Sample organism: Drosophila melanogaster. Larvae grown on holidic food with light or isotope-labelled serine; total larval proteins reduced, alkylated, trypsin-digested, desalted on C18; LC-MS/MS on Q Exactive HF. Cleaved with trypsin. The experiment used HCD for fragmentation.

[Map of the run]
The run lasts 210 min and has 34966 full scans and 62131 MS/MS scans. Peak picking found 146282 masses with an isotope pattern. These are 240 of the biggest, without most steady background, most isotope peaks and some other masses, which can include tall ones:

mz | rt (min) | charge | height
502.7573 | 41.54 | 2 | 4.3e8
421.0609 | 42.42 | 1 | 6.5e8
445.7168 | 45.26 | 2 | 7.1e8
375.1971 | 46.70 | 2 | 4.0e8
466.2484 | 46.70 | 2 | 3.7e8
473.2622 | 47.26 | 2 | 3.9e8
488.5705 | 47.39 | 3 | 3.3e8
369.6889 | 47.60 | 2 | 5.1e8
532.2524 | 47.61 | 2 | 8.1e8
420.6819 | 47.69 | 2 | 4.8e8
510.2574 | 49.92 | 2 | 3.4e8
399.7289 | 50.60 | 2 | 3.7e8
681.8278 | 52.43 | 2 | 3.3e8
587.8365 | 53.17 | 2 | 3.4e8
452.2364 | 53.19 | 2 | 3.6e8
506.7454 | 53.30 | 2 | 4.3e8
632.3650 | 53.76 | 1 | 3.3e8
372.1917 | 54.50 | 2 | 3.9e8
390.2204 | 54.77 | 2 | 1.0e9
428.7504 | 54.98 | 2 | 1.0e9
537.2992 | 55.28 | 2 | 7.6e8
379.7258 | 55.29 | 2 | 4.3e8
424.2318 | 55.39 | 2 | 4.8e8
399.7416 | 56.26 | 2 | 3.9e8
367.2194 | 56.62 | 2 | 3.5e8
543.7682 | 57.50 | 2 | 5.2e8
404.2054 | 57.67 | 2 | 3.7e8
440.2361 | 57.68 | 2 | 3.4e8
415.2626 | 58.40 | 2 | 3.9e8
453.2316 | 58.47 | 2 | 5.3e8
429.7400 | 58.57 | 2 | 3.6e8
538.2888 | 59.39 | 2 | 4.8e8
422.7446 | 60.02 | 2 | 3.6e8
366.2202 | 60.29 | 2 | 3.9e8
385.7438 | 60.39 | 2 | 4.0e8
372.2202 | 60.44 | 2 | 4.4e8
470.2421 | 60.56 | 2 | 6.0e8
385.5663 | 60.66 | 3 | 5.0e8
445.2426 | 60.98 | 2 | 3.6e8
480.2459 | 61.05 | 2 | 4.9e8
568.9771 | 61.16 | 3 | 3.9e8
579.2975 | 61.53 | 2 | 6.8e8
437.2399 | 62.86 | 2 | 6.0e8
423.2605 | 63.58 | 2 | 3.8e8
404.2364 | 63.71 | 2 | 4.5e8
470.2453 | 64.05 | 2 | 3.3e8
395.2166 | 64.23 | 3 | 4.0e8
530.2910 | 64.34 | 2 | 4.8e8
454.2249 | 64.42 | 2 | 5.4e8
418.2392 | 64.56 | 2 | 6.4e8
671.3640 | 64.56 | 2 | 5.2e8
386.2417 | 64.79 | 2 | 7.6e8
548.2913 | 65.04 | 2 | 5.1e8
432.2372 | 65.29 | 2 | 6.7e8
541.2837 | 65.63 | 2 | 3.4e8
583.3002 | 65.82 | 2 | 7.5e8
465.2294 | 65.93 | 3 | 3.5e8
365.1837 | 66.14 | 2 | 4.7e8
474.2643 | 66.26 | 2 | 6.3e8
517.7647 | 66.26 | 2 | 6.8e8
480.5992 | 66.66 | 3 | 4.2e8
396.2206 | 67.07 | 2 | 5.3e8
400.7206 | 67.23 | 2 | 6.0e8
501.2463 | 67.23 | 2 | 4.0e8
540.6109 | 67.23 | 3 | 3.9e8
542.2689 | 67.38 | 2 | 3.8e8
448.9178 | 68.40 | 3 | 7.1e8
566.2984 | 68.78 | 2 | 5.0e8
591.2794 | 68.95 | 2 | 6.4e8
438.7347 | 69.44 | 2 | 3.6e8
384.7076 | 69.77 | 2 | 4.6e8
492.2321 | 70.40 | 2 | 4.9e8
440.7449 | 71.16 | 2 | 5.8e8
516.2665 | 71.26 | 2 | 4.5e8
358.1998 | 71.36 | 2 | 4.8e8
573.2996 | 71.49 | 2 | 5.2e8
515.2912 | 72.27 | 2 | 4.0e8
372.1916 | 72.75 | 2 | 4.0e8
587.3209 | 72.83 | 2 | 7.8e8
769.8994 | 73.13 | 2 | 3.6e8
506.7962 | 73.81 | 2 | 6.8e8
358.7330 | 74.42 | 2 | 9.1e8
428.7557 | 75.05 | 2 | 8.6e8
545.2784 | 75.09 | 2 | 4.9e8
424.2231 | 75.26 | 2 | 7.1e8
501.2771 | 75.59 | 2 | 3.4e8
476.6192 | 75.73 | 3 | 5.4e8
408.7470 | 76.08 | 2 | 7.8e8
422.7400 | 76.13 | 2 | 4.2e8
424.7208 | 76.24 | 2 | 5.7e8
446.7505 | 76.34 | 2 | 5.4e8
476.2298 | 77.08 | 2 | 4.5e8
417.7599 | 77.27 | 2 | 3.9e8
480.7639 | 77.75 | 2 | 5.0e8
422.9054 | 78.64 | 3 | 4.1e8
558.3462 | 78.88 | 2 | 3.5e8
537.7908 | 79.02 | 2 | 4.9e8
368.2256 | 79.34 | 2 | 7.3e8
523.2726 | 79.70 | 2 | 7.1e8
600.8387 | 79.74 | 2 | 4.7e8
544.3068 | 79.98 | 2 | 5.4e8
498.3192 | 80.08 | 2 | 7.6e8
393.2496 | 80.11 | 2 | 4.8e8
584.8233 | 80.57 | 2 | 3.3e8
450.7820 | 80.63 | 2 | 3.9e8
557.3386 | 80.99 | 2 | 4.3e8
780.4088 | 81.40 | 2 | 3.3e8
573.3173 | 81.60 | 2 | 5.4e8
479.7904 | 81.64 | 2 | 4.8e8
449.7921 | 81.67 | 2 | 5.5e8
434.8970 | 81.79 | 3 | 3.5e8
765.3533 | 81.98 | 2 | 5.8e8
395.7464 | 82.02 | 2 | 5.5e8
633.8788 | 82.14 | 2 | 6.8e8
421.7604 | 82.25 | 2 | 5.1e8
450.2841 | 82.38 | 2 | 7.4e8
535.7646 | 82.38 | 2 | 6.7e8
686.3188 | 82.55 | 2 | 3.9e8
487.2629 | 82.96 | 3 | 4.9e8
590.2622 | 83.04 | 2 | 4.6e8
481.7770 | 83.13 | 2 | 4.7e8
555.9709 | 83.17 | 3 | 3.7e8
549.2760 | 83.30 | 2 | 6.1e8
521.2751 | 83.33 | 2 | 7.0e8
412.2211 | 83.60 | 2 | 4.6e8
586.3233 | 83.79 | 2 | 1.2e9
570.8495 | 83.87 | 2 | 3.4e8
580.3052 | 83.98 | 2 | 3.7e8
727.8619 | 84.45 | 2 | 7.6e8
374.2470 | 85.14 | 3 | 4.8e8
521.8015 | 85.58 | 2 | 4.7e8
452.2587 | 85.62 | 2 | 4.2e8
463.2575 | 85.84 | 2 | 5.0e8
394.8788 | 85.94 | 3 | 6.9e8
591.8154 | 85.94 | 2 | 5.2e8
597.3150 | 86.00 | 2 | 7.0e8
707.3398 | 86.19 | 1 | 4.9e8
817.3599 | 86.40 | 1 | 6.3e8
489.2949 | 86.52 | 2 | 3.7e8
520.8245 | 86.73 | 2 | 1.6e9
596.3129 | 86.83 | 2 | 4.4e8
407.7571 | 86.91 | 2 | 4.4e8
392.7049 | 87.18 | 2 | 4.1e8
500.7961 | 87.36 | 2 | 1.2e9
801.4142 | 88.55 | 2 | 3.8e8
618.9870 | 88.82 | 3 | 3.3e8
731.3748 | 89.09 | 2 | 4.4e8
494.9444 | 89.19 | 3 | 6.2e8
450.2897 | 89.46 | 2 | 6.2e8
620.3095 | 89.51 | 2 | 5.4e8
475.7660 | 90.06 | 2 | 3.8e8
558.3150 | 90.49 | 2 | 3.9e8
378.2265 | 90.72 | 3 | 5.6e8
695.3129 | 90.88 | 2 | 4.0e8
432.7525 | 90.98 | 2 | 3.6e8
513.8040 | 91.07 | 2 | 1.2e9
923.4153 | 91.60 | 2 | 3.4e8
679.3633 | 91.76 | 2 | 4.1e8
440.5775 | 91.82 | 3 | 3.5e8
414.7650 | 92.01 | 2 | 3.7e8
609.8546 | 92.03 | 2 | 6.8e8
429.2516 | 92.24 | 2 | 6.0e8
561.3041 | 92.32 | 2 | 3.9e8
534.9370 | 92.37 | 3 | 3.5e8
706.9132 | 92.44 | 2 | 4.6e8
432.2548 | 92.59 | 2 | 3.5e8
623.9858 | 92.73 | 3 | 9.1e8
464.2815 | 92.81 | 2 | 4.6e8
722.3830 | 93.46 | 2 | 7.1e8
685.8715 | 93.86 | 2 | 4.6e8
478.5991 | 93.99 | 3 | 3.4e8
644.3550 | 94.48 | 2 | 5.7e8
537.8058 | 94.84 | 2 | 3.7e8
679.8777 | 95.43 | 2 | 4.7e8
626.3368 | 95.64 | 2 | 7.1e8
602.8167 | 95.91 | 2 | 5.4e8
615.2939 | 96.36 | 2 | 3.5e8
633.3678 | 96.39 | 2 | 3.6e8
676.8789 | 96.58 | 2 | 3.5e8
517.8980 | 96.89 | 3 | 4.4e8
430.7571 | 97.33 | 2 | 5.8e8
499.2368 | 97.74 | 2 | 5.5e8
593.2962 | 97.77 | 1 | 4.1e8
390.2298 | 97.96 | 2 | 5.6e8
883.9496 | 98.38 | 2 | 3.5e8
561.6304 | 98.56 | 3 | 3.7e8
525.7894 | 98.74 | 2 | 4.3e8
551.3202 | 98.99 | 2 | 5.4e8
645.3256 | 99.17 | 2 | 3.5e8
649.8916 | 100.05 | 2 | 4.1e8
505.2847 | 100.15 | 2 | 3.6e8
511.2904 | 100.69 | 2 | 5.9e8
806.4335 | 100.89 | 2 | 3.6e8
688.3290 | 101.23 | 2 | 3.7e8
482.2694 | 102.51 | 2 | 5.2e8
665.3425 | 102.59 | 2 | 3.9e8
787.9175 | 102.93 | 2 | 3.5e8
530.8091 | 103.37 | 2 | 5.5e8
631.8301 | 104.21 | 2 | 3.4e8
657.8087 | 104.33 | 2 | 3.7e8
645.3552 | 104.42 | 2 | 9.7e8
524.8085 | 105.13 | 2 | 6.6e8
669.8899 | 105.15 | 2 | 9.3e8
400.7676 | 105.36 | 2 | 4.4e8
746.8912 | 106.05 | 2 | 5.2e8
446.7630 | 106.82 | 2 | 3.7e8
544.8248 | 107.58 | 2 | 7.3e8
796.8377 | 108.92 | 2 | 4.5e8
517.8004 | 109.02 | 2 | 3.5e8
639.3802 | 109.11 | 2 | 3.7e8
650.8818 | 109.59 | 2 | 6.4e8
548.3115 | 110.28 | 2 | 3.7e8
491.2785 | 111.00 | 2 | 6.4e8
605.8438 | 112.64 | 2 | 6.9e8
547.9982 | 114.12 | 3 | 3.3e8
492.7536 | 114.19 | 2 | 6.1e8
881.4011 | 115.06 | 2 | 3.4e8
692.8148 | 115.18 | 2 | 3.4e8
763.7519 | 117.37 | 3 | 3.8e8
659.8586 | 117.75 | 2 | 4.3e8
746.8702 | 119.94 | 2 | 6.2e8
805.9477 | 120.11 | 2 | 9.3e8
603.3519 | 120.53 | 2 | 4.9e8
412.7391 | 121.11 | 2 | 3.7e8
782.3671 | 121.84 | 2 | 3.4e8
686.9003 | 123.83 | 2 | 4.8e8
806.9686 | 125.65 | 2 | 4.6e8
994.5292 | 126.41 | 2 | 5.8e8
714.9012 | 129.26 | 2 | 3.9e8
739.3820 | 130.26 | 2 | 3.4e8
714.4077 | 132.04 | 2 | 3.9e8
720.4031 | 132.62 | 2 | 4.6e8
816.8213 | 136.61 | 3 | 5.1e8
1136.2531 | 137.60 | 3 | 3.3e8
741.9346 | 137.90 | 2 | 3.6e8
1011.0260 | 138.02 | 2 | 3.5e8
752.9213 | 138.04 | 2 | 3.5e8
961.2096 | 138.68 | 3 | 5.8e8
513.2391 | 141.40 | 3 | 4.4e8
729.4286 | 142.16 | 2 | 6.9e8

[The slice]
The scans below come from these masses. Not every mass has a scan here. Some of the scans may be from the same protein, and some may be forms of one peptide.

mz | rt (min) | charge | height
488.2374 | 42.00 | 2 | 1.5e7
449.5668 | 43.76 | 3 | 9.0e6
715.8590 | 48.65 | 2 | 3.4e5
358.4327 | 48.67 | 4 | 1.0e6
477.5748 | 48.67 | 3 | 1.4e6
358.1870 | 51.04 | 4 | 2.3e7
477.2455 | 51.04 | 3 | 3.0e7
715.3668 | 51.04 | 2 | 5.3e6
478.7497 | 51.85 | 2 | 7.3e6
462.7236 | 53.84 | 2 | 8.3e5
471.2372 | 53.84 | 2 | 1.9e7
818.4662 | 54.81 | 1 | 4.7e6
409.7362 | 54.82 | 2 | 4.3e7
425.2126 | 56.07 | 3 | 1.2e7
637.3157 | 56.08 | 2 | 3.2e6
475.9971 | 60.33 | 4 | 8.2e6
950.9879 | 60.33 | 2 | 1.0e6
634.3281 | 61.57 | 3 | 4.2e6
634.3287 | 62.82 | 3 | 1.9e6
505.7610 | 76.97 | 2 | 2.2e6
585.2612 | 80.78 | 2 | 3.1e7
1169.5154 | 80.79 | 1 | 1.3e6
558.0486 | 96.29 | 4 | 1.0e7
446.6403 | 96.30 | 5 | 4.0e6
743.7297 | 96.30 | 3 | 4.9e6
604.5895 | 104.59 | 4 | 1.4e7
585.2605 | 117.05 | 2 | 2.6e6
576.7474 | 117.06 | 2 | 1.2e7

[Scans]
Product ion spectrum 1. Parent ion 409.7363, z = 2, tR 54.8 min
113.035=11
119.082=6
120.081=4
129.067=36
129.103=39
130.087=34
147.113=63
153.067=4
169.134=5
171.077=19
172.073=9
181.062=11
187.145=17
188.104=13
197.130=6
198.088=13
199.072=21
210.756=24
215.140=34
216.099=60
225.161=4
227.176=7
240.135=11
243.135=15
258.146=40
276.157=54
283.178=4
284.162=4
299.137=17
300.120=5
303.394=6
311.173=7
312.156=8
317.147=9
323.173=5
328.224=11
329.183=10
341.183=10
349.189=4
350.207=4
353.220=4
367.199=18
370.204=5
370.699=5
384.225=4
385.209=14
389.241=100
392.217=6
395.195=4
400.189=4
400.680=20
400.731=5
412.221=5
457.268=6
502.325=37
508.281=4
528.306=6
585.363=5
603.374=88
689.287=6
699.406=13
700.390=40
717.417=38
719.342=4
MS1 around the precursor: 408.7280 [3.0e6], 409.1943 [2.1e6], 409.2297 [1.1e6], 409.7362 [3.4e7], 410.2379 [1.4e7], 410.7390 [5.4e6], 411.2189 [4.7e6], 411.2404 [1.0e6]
Putative peptide: TNTILEK
Match confidence: 0.99
Protein: D.melanogaster coding region cloned by GAL4 enhancer trap line (Chchd3, Q24269)
Fragment annotation:
- 129.103: y(1)-H2O
- 130.087: y(1)-NH3
- 147.113: y(1)
- 187.145: int. TI-CO
- 188.104: a(2)
- 197.130: int. TI-H2O
- 198.088: b(2)-H2O
- 199.072: b(2)-NH3
- 215.140: int. TI
- 216.099: b(2)
- 227.176: int. IL
- 243.135: int. LE
- 258.146: y(2)-H2O
- 276.157: y(2)
- 299.137: b(3)-H2O
- 300.120: b(3)-NH3
- 311.173: int. NTI-H2O
- 317.147: b(3)
- 328.224: int. TIL
- 329.183: int. NTI
- 350.207: y(6)-H2O(2+)
- 389.241: y(3)
- 400.731: parent-H2O(2+)
- 412.221: b(4)-H2O
- 457.268: int. TILE
- 502.325: y(4)
- 585.363: y(5)-H2O
- 603.374: y(5)
- 699.406: y(6)-H2O
- 700.390: y(6)-NH3
- 717.417: y(6)

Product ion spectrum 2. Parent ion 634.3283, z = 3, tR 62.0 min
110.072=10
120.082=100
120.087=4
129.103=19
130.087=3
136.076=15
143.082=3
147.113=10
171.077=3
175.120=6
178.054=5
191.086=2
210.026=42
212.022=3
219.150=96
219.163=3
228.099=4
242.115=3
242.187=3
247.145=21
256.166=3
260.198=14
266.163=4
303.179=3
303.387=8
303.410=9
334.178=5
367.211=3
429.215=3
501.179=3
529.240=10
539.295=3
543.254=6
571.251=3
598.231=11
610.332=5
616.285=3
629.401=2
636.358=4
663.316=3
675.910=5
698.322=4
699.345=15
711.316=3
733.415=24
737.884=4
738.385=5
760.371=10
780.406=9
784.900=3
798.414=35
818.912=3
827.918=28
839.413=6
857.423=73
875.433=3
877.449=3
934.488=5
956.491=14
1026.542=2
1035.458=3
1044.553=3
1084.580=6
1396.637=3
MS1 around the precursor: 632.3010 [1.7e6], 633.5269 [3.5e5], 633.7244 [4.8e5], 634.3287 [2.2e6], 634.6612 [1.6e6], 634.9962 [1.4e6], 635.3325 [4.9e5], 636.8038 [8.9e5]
Putative peptide: FVSTASSHKVPPC(cam)QDLK
Match confidence: 0.99
Protein: D.melanogaster coding region cloned by GAL4 enhancer trap line (Chchd3, Q24269)
Fragment annotation:
- 110.072: imm(H)
- 120.082: imm(F)
- 129.103: y(1)-H2O
- 130.087: y(1)-NH3
- 147.113: y(1)
- 219.150: a(2)
- 242.187: y(2)-H2O
- 247.145: b(2)
- 260.198: y(2)
- 266.163: int. HK
- 334.178: b(3)
- 429.215: y(7)(2+)
- 501.179: int. PC(cam)QD
- 598.231: int. PPC(cam)QD
- 663.316: y(5)
- 711.316: int. PPC(cam)QDL
- 760.371: y(6)
- 818.912: y(15)-H2O(2+)
- 827.918: y(15)(2+)
- 839.413: y(7)-H2O
- 857.423: y(7)
- 877.449: y(16)(2+)
- 956.491: y(8)
- 1026.542: b(10)-H2O
- 1044.553: b(10)
- 1084.580: y(9)

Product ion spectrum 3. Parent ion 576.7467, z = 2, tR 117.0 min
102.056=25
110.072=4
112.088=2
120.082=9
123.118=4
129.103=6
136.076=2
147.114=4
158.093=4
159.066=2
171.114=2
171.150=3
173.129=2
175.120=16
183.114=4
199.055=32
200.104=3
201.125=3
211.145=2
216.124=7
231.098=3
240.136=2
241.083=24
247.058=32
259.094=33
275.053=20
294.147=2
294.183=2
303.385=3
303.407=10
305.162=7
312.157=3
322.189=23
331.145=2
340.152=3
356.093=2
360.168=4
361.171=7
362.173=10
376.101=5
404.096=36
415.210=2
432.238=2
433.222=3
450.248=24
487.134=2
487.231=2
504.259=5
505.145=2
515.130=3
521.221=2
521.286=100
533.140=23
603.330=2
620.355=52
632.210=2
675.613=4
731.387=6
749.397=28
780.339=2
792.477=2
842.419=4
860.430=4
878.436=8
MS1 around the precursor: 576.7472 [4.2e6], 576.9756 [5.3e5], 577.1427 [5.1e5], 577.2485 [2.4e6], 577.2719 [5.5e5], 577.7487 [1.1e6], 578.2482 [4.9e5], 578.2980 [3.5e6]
Putative peptide: C(pyrocam)MEEVAQFR
Match confidence: 0.75
Lower-ranked matches: other (0.25)
Protein: D.melanogaster coding region cloned by GAL4 enhancer trap line (Chchd3, Q24269), if the peptide is right
Fragment annotation:
- 102.056: imm(E)
- 112.088: imm(R-NH3)
- 120.082: imm(F)
- 158.093: y(1)-NH3
- 171.114: int. VA
- 175.120: y(1)
- 200.104: int. AQ
- 231.098: int. EE-CO
- 241.083: int. EE-H2O
- 247.058: a(2)
- 259.094: int. EE
- 275.053: b(2)
- 305.162: y(2)-NH3
- 322.189: y(2)
- 376.101: a(3)
- 404.096: b(3)
- 432.238: y(3)-H2O
- 433.222: y(3)-NH3
- 450.248: y(3)
- 504.259: y(4)-NH3
- 505.145: a(4)
- 515.130: b(4)-H2O
- 521.286: y(4)
- 533.140: b(4)
- 603.330: y(5)-NH3
- 620.355: y(5)
- 632.210: b(5)
- 731.387: y(6)-H2O
- 749.397: y(6)
- 860.430: y(7)-H2O
- 878.436: y(7)

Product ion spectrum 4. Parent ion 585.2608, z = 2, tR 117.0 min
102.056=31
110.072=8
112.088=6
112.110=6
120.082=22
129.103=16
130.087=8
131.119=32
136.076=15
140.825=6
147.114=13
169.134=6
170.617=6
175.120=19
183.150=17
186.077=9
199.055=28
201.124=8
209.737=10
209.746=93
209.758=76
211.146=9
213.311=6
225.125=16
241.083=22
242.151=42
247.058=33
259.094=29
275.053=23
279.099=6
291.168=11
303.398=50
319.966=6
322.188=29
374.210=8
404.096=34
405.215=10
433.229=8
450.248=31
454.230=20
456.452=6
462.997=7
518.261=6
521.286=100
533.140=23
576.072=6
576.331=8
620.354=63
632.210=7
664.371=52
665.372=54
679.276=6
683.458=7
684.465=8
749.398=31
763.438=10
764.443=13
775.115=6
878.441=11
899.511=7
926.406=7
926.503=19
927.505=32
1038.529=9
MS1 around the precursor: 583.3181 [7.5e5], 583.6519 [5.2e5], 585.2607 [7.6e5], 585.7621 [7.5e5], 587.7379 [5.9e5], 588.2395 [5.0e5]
Putative peptide: C(cam)MEEVAQFR
Match confidence: 0.99
Protein: D.melanogaster coding region cloned by GAL4 enhancer trap line (Chchd3, Q24269)
Fragment annotation:
- 102.056: imm(E)
- 112.088: imm(R-NH3)
- 120.082: imm(F)
- 175.120: y(1)
- 322.188: y(2)
- 450.248: y(3)
- 521.286: y(4)
- 620.354: y(5)
- 749.398: y(6)
- 878.441: y(7)

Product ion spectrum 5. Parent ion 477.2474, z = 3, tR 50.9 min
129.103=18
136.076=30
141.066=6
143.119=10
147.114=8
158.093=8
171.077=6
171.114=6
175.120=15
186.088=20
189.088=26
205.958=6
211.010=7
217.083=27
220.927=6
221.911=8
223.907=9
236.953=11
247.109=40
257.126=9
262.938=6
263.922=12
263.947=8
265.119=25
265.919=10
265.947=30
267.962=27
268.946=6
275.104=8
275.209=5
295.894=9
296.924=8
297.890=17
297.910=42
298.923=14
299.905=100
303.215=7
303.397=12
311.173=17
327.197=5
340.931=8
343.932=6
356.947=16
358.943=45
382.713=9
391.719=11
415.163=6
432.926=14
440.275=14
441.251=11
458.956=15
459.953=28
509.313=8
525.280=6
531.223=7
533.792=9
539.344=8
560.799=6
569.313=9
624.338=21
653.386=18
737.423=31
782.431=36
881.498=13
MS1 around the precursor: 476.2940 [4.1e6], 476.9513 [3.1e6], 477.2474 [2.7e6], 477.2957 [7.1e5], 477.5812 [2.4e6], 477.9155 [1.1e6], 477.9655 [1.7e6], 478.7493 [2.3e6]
Putative peptide: EYANAVENVHKR
Match confidence: 0.99
Protein: D.melanogaster coding region cloned by GAL4 enhancer trap line (Chchd3, Q24269)
Fragment annotation:
- 136.076: imm(Y)
- 158.093: y(1)-NH3
- 175.120: y(1)
- 257.126: int. ANA
- 265.119: a(2)
- 275.104: b(2)-H2O
- 303.215: y(2)
- 327.197: y(5)(2+)
- 382.713: y(6)-H2O(2+)
- 391.719: y(6)(2+)
- 440.275: y(3)
- 441.251: y(7)(2+)
- 525.280: y(9)-NH3(2+)
- 531.223: b(5)-H2O
- 533.792: y(9)(2+)
- 539.344: y(4)
- 560.799: y(10)-NH3(2+)
- 569.313: y(10)(2+)
- 653.386: y(5)
- 782.431: y(6)
- 881.498: y(7)

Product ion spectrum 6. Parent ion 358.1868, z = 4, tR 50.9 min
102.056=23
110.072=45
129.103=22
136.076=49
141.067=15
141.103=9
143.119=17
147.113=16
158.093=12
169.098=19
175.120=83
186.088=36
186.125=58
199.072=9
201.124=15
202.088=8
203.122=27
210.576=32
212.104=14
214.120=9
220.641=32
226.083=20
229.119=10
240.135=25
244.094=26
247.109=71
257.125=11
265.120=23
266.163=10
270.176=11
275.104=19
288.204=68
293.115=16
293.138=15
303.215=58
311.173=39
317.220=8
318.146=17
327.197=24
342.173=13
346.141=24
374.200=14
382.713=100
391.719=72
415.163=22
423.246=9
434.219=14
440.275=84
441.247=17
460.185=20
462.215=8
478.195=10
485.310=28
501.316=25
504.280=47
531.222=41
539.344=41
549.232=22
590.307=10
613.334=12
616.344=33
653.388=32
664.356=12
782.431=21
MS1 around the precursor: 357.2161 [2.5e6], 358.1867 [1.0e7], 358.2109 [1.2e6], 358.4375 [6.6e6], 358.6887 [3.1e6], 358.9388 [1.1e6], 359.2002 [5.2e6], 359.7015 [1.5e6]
Same neutral mass as scan 5, in a different charge state and at about the same time. Recurring here: scan 5's y(1), y(2), y(3), y(4), y(5), y(5)(2+), y(6) and y(6)(2+).
Putative peptide: EYANAVENVHKR
Match confidence: 0.99
Protein: D.melanogaster coding region cloned by GAL4 enhancer trap line (Chchd3, Q24269)
Fragment annotation:
- 102.056: a(1)
- 110.072: imm(H)
- 136.076: imm(Y)
- 158.093: y(1)-NH3
- 175.120: y(1)
- 186.088: int. AN
- 186.125: int. NV-CO
- 201.124: int. VE-CO
- 214.120: int. NV
- 220.641: y(3)(2+)
- 226.083: int. EN-H2O
- 229.119: int. VE
- 244.094: int. EN
- 257.125: int. ANA
- 265.120: a(2)
- 266.163: int. HK
- 270.176: y(4)(2+)
- 275.104: b(2)-H2O
- 293.115: b(2)
- 303.215: y(2)
- 327.197: y(5)(2+)
- 346.141: b(3)-H2O
- 382.713: y(6)-H2O(2+)
- 391.719: y(6)(2+)
- 423.246: y(3)-NH3
- 440.275: y(3)
- 460.185: b(4)-H2O
- 478.195: b(4)
- 531.222: b(5)-H2O
- 539.344: y(4)
- 549.232: b(5)
- 653.388: y(5)
- 782.431: y(6)

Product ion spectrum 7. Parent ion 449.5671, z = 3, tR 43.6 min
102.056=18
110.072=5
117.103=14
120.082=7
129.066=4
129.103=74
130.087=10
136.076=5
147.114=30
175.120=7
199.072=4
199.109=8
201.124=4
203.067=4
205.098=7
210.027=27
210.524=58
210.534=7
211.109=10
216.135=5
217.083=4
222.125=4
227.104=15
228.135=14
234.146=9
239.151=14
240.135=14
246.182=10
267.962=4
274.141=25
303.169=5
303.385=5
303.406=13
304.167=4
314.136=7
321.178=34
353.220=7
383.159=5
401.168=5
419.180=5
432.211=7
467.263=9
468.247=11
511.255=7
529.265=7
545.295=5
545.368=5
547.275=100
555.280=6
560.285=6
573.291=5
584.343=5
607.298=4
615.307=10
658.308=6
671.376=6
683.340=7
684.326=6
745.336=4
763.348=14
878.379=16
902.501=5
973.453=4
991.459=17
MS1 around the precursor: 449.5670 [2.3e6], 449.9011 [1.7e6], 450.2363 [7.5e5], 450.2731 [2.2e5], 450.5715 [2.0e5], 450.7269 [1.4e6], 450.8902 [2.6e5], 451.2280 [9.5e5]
Putative peptide: no confident match

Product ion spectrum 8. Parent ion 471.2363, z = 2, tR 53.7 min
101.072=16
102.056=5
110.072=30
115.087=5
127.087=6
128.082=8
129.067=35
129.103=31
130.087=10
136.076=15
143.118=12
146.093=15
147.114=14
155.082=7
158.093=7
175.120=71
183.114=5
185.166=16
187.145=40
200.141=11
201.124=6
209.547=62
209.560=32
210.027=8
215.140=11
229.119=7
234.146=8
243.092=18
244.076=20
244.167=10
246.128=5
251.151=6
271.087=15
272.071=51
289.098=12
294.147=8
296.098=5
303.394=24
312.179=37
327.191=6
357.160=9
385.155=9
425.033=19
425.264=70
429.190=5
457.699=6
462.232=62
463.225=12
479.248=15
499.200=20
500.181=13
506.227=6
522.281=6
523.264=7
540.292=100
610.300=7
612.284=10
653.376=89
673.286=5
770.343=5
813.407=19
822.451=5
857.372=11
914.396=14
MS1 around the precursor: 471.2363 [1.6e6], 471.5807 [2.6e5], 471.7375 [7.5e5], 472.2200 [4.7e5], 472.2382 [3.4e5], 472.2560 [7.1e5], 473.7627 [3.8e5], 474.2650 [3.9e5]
Putative peptide: QC(cam)IDLHR
Match confidence: 0.99
Protein: D.melanogaster coding region cloned by GAL4 enhancer trap line (Chchd3, Q24269)
Fragment annotation:
- 101.072: a(1)
- 110.072: imm(H)
- 158.093: y(1)-NH3
- 175.120: y(1)
- 201.124: int. ID-CO
- 229.119: int. ID
- 251.151: int. LH
- 271.087: b(2)-H2O
- 272.071: b(2)-NH3
- 289.098: b(2)
- 312.179: y(2)
- 327.191: y(5)(2+)
- 385.155: b(3)-NH3
- 425.264: y(3)
- 462.232: parent-H2O(2+)
- 499.200: b(4)-H2O
- 500.181: b(4)-NH3
- 522.281: y(4)-H2O
- 523.264: y(4)-NH3
- 540.292: y(4)
- 612.284: b(5)-H2O
- 653.376: y(5)
- 813.407: y(6)

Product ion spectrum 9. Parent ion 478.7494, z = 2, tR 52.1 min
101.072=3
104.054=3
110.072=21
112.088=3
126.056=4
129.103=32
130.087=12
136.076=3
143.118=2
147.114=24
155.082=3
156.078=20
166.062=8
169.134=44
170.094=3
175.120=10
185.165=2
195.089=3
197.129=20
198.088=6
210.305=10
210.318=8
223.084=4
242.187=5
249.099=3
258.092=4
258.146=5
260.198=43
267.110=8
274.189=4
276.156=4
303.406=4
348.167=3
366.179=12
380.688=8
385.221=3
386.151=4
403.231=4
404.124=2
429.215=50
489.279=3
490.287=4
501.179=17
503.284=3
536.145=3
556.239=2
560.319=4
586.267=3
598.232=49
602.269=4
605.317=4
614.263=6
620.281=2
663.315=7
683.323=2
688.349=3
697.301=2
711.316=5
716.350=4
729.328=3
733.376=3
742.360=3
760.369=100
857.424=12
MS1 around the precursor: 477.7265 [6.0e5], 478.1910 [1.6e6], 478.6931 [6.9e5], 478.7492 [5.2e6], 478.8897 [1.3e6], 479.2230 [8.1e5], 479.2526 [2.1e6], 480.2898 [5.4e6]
Against scan 2, the neutral mass is about 944.48 Da lighter. The peaks in common include scan 2's y(1), y(2), y(5), y(6), y(7) and y(7)(2+).
Putative peptide: VPPC(cam)QDLK
Match confidence: 0.99
Protein: D.melanogaster coding region cloned by GAL4 enhancer trap line (Chchd3, Q24269)
Fragment annotation:
- 101.072: imm(Q)
- 129.103: y(1)-H2O
- 130.087: y(1)-NH3
- 147.114: y(1)
- 169.134: a(2)
- 197.129: b(2)
- 242.187: y(2)-H2O
- 258.092: int. PC(cam)
- 260.198: y(2)
- 380.688: y(6)(2+)
- 386.151: int. PC(cam)Q
- 404.124: int. C(cam)QD
- 429.215: y(7)(2+)
- 501.179: int. PC(cam)QD
- 503.284: y(4)
- 598.232: int. PPC(cam)QD
- 614.263: int. PC(cam)QDL
- 663.315: y(5)
- 697.301: b(6)
- 711.316: int. PPC(cam)QDL
- 742.360: y(6)-H2O
- 760.369: y(6)
- 857.424: y(7)

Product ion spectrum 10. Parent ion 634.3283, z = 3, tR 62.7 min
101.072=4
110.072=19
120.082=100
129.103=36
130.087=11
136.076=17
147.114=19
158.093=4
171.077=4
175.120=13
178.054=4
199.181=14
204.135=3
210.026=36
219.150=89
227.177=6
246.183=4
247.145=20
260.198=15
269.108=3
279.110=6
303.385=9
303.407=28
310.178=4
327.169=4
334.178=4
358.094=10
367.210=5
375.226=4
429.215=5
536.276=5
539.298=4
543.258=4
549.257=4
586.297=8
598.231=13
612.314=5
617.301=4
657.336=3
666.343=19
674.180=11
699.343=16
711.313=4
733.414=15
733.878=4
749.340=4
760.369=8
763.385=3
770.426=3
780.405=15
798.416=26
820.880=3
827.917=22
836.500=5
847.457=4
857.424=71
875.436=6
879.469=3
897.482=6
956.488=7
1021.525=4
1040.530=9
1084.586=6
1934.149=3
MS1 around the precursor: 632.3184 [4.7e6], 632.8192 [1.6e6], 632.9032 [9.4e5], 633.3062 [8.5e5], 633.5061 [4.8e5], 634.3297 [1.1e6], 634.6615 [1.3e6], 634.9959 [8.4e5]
The same precursor as scan 2. Shared peaks include that scan's y(1), y(2), y(6), y(7), y(7)(2+), y(8), y(9) and y(15)(2+).
Putative peptide: FVSTASSHKVPPC(cam)QDLK
Match confidence: 0.99
Protein: D.melanogaster coding region cloned by GAL4 enhancer trap line (Chchd3, Q24269)
Fragment annotation:
- 101.072: imm(Q)
- 110.072: imm(H)
- 120.082: imm(F)
- 129.103: y(1)-H2O
- 130.087: y(1)-NH3
- 147.114: y(1)
- 219.150: a(2)
- 247.145: b(2)
- 260.198: y(2)
- 334.178: b(3)
- 375.226: y(3)
- 429.215: y(7)(2+)
- 598.231: int. PPC(cam)QD
- 711.313: int. PPC(cam)QDL
- 733.878: y(13)(2+)
- 760.369: y(6)
- 827.917: y(15)(2+)
- 857.424: y(7)
- 956.488: y(8)
- 1084.586: y(9)

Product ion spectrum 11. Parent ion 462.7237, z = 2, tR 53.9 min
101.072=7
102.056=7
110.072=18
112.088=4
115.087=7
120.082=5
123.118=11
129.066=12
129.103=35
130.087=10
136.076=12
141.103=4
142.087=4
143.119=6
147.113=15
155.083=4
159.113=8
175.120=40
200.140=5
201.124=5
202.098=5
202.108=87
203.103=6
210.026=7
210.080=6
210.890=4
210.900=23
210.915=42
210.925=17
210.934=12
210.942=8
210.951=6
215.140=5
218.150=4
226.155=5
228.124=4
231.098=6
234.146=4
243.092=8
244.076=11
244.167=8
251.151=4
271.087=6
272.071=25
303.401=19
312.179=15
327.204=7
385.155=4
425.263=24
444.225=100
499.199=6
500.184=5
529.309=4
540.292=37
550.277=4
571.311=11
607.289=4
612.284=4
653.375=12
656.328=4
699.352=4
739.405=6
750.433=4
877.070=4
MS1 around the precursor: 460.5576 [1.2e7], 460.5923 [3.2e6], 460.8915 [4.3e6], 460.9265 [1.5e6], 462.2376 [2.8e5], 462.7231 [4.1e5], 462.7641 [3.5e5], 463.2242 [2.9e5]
Compared with scan 8, this peptide measures about 17.03 Da lighter. Recurring here: scan 8's y(1), y(2), y(3), y(4) and y(5). Moved by the same mass: scan 8's b(2) to 272.071.
Putative peptide: (pyro)-QC(cam)IDLHR
Match confidence: 0.99
Protein: D.melanogaster coding region cloned by GAL4 enhancer trap line (Chchd3, Q24269)
Fragment annotation:
- 101.072: imm(Q)
- 110.072: imm(H)
- 112.088: imm(R-NH3)
- 175.120: y(1)
- 244.076: a(2)
- 272.071: b(2)
- 312.179: y(2)
- 385.155: b(3)
- 425.263: y(3)
- 500.184: b(4)
- 540.292: y(4)
- 653.375: y(5)

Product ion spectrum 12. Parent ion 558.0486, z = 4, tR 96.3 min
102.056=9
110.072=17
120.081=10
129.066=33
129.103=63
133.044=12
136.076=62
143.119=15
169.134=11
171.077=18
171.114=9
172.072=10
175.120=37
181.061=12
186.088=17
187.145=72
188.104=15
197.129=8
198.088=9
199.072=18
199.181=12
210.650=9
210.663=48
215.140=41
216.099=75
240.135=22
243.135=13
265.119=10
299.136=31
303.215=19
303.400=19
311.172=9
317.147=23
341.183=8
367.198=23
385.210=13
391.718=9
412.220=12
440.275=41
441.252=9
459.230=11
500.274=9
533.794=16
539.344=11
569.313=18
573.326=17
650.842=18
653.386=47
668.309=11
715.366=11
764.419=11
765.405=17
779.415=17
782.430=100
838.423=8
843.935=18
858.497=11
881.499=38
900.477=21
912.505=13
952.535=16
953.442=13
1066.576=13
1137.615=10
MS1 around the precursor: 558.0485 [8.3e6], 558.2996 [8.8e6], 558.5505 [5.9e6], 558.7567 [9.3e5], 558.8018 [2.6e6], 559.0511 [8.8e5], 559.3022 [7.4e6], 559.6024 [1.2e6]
Relative to scan 5, this peptide measures about 799.44 Da heavier. Shared peaks include scan 5's y(4), y(5), y(6), y(6)(2+), y(7), y(7)(2+), y(9)(2+) and y(10)(2+).
Putative peptide: TNTILEKEYANAVENVHKR
Match confidence: 0.99
Protein: D.melanogaster coding region cloned by GAL4 enhancer trap line (Chchd3, Q24269)
Fragment annotation:
- 102.056: imm(E)
- 110.072: imm(H)
- 136.076: imm(Y)
- 143.119: int. AV-CO
- 171.114: int. AV
- 175.120: y(1)
- 186.088: int. AN
- 187.145: int. TI-CO
- 188.104: a(2)
- 197.129: int. TI-H2O
- 198.088: b(2)-H2O
- 199.072: b(2)-NH3
- 215.140: int. TI
- 216.099: b(2)
- 243.135: int. LE
- 299.136: b(3)-H2O
- 303.215: y(2)
- 317.147: b(3)
- 391.718: y(6)(2+)
- 412.220: b(4)-H2O
- 440.275: y(3)
- 441.252: y(7)(2+)
- 500.274: int. LEKE
- 533.794: y(9)(2+)
- 539.344: y(4)
- 569.313: y(10)(2+)
- 650.842: y(11)(2+)
- 653.386: y(5)
- 715.366: y(12)(2+)
- 764.419: y(6)-H2O
- 765.405: y(6)-NH3
- 779.415: y(13)(2+)
- 782.430: y(6)
- 843.935: y(14)(2+)
- 881.499: y(7)
- 900.477: y(15)(2+)
- 952.535: y(8)
- 1066.576: y(9)
- 1137.615: y(10)

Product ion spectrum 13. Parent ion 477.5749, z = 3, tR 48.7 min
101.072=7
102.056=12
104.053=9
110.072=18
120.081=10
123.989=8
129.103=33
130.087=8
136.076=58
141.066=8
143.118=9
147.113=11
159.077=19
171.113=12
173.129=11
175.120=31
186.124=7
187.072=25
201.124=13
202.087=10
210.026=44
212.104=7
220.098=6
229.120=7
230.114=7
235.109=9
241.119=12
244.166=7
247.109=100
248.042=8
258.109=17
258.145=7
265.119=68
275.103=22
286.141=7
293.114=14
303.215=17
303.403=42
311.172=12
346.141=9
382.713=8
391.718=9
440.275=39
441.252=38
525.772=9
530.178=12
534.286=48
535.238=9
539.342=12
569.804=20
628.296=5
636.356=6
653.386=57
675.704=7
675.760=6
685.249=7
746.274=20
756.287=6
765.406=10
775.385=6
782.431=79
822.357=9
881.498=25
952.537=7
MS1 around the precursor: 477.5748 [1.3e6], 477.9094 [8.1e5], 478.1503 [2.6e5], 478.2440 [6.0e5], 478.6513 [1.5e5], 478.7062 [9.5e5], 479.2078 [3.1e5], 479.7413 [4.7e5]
Compared with scan 5, this peptide measures about 0.98 Da heavier. The peaks in common include scan 5's y(2), y(3), y(4), y(5), y(6), y(6)(2+), y(7) and y(7)(2+). Shifted by that mass, divided by the ion's charge: that scan's y(9)(2+) to 534.286, y(10)(2+) to 569.804.
Putative peptide: EYAN(deam)AVENVHKR
Match confidence: 0.99
Protein: D.melanogaster coding region cloned by GAL4 enhancer trap line (Chchd3, Q24269)
Fragment annotation:
- 102.056: a(1)
- 110.072: imm(H)
- 136.076: imm(Y)
- 143.118: int. AV-CO
- 159.077: int. AN(deam)-CO
- 171.113: int. AV
- 175.120: y(1)
- 187.072: int. AN(deam)
- 201.124: int. VE-CO
- 229.120: int. VE
- 235.109: int. YA
- 258.109: int. AN(deam)A
- 265.119: a(2)
- 275.103: b(2)-H2O
- 286.141: int. N(deam)AV
- 293.114: b(2)
- 303.215: y(2)
- 346.141: b(3)-H2O
- 382.713: y(6)-H2O(2+)
- 391.718: y(6)(2+)
- 440.275: y(3)
- 441.252: y(7)(2+)
- 525.772: y(9)-NH3(2+)
- 534.286: y(9)(2+)
- 539.342: y(4)
- 569.804: y(10)(2+)
- 636.356: y(5)-NH3
- 653.386: y(5)
- 765.406: y(6)-NH3
- 782.431: y(6)
- 881.498: y(7)
- 952.537: y(8)

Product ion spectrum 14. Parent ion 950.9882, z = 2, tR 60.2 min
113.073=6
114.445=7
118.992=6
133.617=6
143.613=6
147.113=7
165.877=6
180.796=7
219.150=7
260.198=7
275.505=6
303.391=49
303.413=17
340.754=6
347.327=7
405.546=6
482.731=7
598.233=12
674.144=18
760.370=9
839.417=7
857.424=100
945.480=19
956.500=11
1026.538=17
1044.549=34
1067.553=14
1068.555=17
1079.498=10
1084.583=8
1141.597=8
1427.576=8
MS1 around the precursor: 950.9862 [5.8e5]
The same neutral mass as scan 2, at another charge, but 2 min earlier. Shared peaks include that scan's b(10), y(1), y(2), y(6), y(7), y(8) and y(9).
Putative peptide: FVSTASSHKVPPC(cam)QDLK
Match confidence: 0.90
Protein: D.melanogaster coding region cloned by GAL4 enhancer trap line (Chchd3, Q24269)
Fragment annotation:
- 147.113: y(1)
- 219.150: a(2)
- 260.198: y(2)
- 598.233: int. PPC(cam)QD
- 760.370: y(6)
- 839.417: y(7)-H2O
- 857.424: y(7)
- 945.480: b(9)
- 956.500: y(8)
- 1026.538: b(10)-H2O
- 1044.549: b(10)
- 1067.553: y(9)-NH3
- 1068.555: y(9)-NH3+i
- 1084.583: y(9)
- 1141.597: b(11)

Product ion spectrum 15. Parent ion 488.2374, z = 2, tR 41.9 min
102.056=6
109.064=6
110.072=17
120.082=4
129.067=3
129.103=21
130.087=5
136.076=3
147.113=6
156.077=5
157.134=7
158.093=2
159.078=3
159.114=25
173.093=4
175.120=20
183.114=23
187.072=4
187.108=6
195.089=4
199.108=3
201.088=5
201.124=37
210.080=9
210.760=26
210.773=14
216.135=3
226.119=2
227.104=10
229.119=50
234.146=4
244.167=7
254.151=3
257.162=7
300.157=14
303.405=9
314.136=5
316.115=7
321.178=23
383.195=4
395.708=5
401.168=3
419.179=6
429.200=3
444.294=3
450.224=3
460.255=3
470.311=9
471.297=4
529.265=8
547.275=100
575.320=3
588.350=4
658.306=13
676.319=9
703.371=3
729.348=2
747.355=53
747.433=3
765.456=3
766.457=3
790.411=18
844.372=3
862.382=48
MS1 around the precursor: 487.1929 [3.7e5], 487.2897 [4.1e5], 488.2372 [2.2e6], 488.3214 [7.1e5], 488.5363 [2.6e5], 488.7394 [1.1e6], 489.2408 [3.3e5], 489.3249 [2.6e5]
Putative peptide: LDAEPESSK
Match confidence: 0.99
Protein: D.melanogaster coding region cloned by GAL4 enhancer trap line (Chchd3, Q24269)
Fragment annotation:
- 102.056: imm(E)
- 129.103: y(1)-H2O
- 130.087: y(1)-NH3
- 147.113: y(1)
- 159.078: int. DA-CO
- 173.093: int. AE-CO
- 187.072: int. DA
- 199.108: int. EP-CO
- 201.088: int. AE
- 201.124: a(2)
- 216.135: y(2)-H2O
- 227.104: int. EP
- 229.119: b(2)
- 234.146: y(2)
- 300.157: b(3)
- 314.136: int. PES
- 316.115: int. DAE
- 321.178: y(3)
- 401.168: int. PESS
- 429.200: b(4)
- 450.224: y(4)
- 529.265: y(5)-H2O
- 547.275: y(5)
- 658.306: y(6)-H2O
- 676.319: y(6)
- 729.348: y(7)-H2O
- 747.355: y(7)
- 844.372: y(8)-H2O
- 862.382: y(8)

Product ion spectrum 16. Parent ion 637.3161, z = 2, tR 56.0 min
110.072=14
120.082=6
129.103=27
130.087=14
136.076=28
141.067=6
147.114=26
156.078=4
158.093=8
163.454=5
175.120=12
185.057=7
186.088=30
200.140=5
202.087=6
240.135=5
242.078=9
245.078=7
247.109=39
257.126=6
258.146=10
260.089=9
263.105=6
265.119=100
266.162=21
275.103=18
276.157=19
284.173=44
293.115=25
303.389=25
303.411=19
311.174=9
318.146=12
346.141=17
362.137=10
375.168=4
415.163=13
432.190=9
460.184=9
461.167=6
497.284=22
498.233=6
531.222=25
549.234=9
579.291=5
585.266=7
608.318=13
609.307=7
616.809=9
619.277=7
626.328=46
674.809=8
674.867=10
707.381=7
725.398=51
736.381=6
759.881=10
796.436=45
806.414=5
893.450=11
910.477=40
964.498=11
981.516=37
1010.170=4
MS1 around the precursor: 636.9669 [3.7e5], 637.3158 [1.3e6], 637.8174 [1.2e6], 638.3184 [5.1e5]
Against scan 6, this peptide measures about 156.10 Da lighter. Recurring here: that scan's b(2) and b(5). Shifted by that mass: that scan's y(2) to 147.114 (y(1) here), y(3) to 284.173 (y(2) here), y(5) to 497.284 (y(4) here), y(6) to 626.328 (y(5) here).
Putative peptide: EYANAVENVHK
Match confidence: 0.99
Protein: D.melanogaster coding region cloned by GAL4 enhancer trap line (Chchd3, Q24269)
Fragment annotation:
- 110.072: imm(H)
- 129.103: y(1)-H2O
- 130.087: y(1)-NH3
- 136.076: imm(Y)
- 147.114: y(1)
- 158.093: int. AN-CO
- 186.088: int. AN
- 257.126: int. ANA
- 265.119: a(2)
- 266.162: y(2)-H2O
- 275.103: b(2)-H2O
- 284.173: y(2)
- 293.115: b(2)
- 346.141: b(3)-H2O
- 460.184: b(4)-H2O
- 461.167: b(4)-NH3
- 497.284: y(4)
- 531.222: b(5)-H2O
- 549.234: b(5)
- 608.318: y(5)-H2O
- 609.307: y(5)-NH3
- 626.328: y(5)
- 707.381: y(6)-H2O
- 725.398: y(6)
- 796.436: y(7)
- 893.450: y(8)-NH3
- 910.477: y(8)
- 964.498: y(9)-NH3
- 981.516: y(9)

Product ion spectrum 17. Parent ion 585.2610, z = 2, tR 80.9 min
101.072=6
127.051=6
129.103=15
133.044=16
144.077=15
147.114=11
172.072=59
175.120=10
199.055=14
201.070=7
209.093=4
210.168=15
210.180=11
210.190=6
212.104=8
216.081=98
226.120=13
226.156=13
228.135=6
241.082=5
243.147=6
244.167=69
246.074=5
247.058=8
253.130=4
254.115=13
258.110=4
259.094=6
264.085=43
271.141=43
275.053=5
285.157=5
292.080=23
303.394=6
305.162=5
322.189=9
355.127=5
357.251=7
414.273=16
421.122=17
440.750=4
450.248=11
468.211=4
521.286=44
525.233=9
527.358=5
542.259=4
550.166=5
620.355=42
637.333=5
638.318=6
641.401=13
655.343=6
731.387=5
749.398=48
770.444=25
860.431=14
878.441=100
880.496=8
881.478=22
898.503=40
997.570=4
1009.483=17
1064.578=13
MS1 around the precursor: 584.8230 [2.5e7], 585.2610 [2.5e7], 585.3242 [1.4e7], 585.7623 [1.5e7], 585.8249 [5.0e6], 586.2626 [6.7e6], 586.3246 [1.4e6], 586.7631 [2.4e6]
The same precursor as scan 4, but 36 min earlier. Shared peaks include scan 4's y(1), y(2), y(3), y(4), y(5), y(6) and y(7).
Putative peptide: C(cam)MEEVAQFR
Match confidence: 0.99
Protein: D.melanogaster coding region cloned by GAL4 enhancer trap line (Chchd3, Q24269)
Fragment annotation:
- 101.072: imm(Q)
- 133.044: a(1)
- 175.120: y(1)
- 264.085: a(2)
- 292.080: b(2)
- 305.162: y(2)-NH3
- 322.189: y(2)
- 421.122: b(3)
- 450.248: y(3)
- 521.286: y(4)
- 550.166: b(4)
- 620.355: y(5)
- 731.387: y(6)-H2O
- 749.398: y(6)
- 860.431: y(7)-H2O
- 878.441: y(7)
- 1009.483: y(8)
Likely also present: NGVQENLGLPK (2+, m/z 584.82): y(1) 147.114, b(2) 172.072, y(2) 244.167, b(3) 271.141, y(3) 357.251, y(4) 414.273, y(5) 527.358, y(6) 641.401, y(7) 770.444, y(8) 898.503, y(9) 997.570

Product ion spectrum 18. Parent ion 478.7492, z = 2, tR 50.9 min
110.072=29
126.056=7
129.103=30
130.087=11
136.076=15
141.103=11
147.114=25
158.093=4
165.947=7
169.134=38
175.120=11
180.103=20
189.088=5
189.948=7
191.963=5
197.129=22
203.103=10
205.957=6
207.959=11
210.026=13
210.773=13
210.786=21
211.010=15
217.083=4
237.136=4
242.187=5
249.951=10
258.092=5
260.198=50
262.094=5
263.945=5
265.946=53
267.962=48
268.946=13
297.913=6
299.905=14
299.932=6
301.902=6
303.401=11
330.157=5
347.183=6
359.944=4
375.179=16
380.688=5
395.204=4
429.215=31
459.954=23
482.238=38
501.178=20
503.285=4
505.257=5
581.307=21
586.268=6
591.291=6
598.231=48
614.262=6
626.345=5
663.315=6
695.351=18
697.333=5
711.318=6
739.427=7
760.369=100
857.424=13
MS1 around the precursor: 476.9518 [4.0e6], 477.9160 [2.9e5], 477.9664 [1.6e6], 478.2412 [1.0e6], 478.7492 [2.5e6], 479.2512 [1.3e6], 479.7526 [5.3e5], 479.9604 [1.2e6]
Same precursor as scan 9. The peaks in common include scan 9's y(1), y(2), y(4), y(5), y(6), y(6)(2+), y(7) and y(7)(2+).
Putative peptide: VPPC(cam)QDLK
Match confidence: 0.99
Protein: D.melanogaster coding region cloned by GAL4 enhancer trap line (Chchd3, Q24269)
Fragment annotation:
- 129.103: y(1)-H2O
- 130.087: y(1)-NH3
- 147.114: y(1)
- 169.134: a(2)
- 197.129: b(2)
- 242.187: y(2)-H2O
- 260.198: y(2)
- 380.688: y(6)(2+)
- 429.215: y(7)(2+)
- 501.178: int. PC(cam)QD
- 503.285: y(4)
- 598.231: int. PPC(cam)QD
- 614.262: int. PC(cam)QDL
- 663.315: y(5)
- 711.318: int. PPC(cam)QDL
- 760.369: y(6)
- 857.424: y(7)

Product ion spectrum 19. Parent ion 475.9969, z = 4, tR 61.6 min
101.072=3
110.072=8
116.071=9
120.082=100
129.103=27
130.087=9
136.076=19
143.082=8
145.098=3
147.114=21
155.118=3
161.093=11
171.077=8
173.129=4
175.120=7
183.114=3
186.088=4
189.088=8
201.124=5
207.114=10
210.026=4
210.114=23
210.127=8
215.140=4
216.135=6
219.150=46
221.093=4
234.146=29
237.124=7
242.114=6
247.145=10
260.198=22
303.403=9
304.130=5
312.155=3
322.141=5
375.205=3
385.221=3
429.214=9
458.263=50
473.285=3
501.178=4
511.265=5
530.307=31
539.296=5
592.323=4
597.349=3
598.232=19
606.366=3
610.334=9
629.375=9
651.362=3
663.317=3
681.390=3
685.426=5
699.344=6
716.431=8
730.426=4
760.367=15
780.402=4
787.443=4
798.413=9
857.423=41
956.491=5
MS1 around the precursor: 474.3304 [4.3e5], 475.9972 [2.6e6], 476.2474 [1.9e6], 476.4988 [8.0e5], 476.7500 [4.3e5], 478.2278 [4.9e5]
The same neutral mass as scan 14, at another charge. Recurring here: scan 14's y(1), y(2), y(6), y(7) and y(8).
Putative peptide: FVSTASSHKVPPC(cam)QDLK
Match confidence: 0.90
Protein: D.melanogaster coding region cloned by GAL4 enhancer trap line (Chchd3, Q24269)
Fragment annotation:
- 101.072: imm(Q)
- 110.072: imm(H)
- 120.082: imm(F)
- 129.103: y(1)-H2O
- 130.087: y(1)-NH3
- 147.114: y(1)
- 219.150: a(2)
- 247.145: b(2)
- 260.198: y(2)
- 429.214: y(7)(2+)
- 501.178: int. PC(cam)QD
- 598.232: int. PPC(cam)QD
- 663.317: y(5)
- 760.367: y(6)
- 857.423: y(7)
- 956.491: y(8)

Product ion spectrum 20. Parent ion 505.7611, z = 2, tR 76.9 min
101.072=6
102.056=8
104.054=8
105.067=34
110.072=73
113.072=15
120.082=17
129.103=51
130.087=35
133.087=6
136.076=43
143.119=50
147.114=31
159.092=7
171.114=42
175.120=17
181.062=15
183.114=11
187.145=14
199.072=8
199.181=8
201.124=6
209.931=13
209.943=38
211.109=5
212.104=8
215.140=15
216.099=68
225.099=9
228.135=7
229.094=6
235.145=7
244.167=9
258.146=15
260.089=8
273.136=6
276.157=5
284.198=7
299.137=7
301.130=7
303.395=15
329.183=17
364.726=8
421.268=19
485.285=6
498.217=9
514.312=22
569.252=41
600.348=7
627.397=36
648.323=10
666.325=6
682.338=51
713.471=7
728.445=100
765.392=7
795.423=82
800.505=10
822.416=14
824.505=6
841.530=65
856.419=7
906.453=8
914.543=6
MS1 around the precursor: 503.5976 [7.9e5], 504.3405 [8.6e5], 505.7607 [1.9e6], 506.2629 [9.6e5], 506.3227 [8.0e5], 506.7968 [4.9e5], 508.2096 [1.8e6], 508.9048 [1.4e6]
Putative peptide: SQLLAC(cam)YR
Match confidence: 0.99
Protein: D.melanogaster coding region cloned by GAL4 enhancer trap line (Chchd3, Q24269)
Fragment annotation:
- 101.072: imm(Q)
- 136.076: imm(Y)
- 175.120: y(1)
- 199.072: b(2)-NH3
- 216.099: b(2)
- 329.183: b(3)
- 498.217: y(3)
- 569.252: y(4)
- 682.338: y(5)
- 795.423: y(6)
- 906.453: y(7)-NH3

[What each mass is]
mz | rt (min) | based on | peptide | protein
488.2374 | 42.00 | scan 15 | LDAEPESSK | Chchd3
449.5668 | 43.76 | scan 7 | not assigned | -
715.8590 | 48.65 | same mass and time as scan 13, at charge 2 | EYAN(deam)AVENVHKR | Chchd3
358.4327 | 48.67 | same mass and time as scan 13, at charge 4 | EYAN(deam)AVENVHKR | Chchd3
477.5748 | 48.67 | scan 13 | EYAN(deam)AVENVHKR | Chchd3
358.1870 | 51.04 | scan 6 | EYANAVENVHKR | Chchd3
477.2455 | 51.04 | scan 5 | EYANAVENVHKR | Chchd3
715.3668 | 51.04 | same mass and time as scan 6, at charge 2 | EYANAVENVHKR | Chchd3
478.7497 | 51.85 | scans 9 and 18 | VPPC(cam)QDLK | Chchd3
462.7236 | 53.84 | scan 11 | (pyro)-QC(cam)IDLHR | Chchd3
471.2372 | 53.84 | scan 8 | QC(cam)IDLHR | Chchd3
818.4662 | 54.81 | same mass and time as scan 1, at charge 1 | TNTILEK | Chchd3
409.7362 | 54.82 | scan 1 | TNTILEK | Chchd3
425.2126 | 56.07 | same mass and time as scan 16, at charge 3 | EYANAVENVHK | Chchd3
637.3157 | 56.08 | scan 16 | EYANAVENVHK | Chchd3
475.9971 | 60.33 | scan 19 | FVSTASSHKVPPC(cam)QDLK | Chchd3
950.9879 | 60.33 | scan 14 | FVSTASSHKVPPC(cam)QDLK | Chchd3
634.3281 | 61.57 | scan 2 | FVSTASSHKVPPC(cam)QDLK | Chchd3
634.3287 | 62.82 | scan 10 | FVSTASSHKVPPC(cam)QDLK | Chchd3
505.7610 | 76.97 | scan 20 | SQLLAC(cam)YR | Chchd3
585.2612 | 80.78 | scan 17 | C(cam)MEEVAQFR | Chchd3
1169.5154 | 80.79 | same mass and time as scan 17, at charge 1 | C(cam)MEEVAQFR | Chchd3
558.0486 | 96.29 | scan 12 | TNTILEKEYANAVENVHKR | Chchd3
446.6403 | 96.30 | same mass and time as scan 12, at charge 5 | TNTILEKEYANAVENVHKR | Chchd3
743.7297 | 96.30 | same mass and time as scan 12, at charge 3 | TNTILEKEYANAVENVHKR | Chchd3
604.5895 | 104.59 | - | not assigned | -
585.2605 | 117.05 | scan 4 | C(cam)MEEVAQFR | Chchd3
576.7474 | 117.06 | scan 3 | C(pyrocam)MEEVAQFR (uncertain) | Chchd3, if the peptide is right

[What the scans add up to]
- Scans 1, 2, 4, 5, 6, 8, 9, 10, 11, 12, 13, 14, 15, 16, 17, 18, 19 and 20: 10 peptides of D.melanogaster coding region cloned by GAL4 enhancer trap line (Chchd3, Q24269). These scans cover residues 132-175, 184-199 and 203-211 of its 223 residues. Scan 3 may belong here too.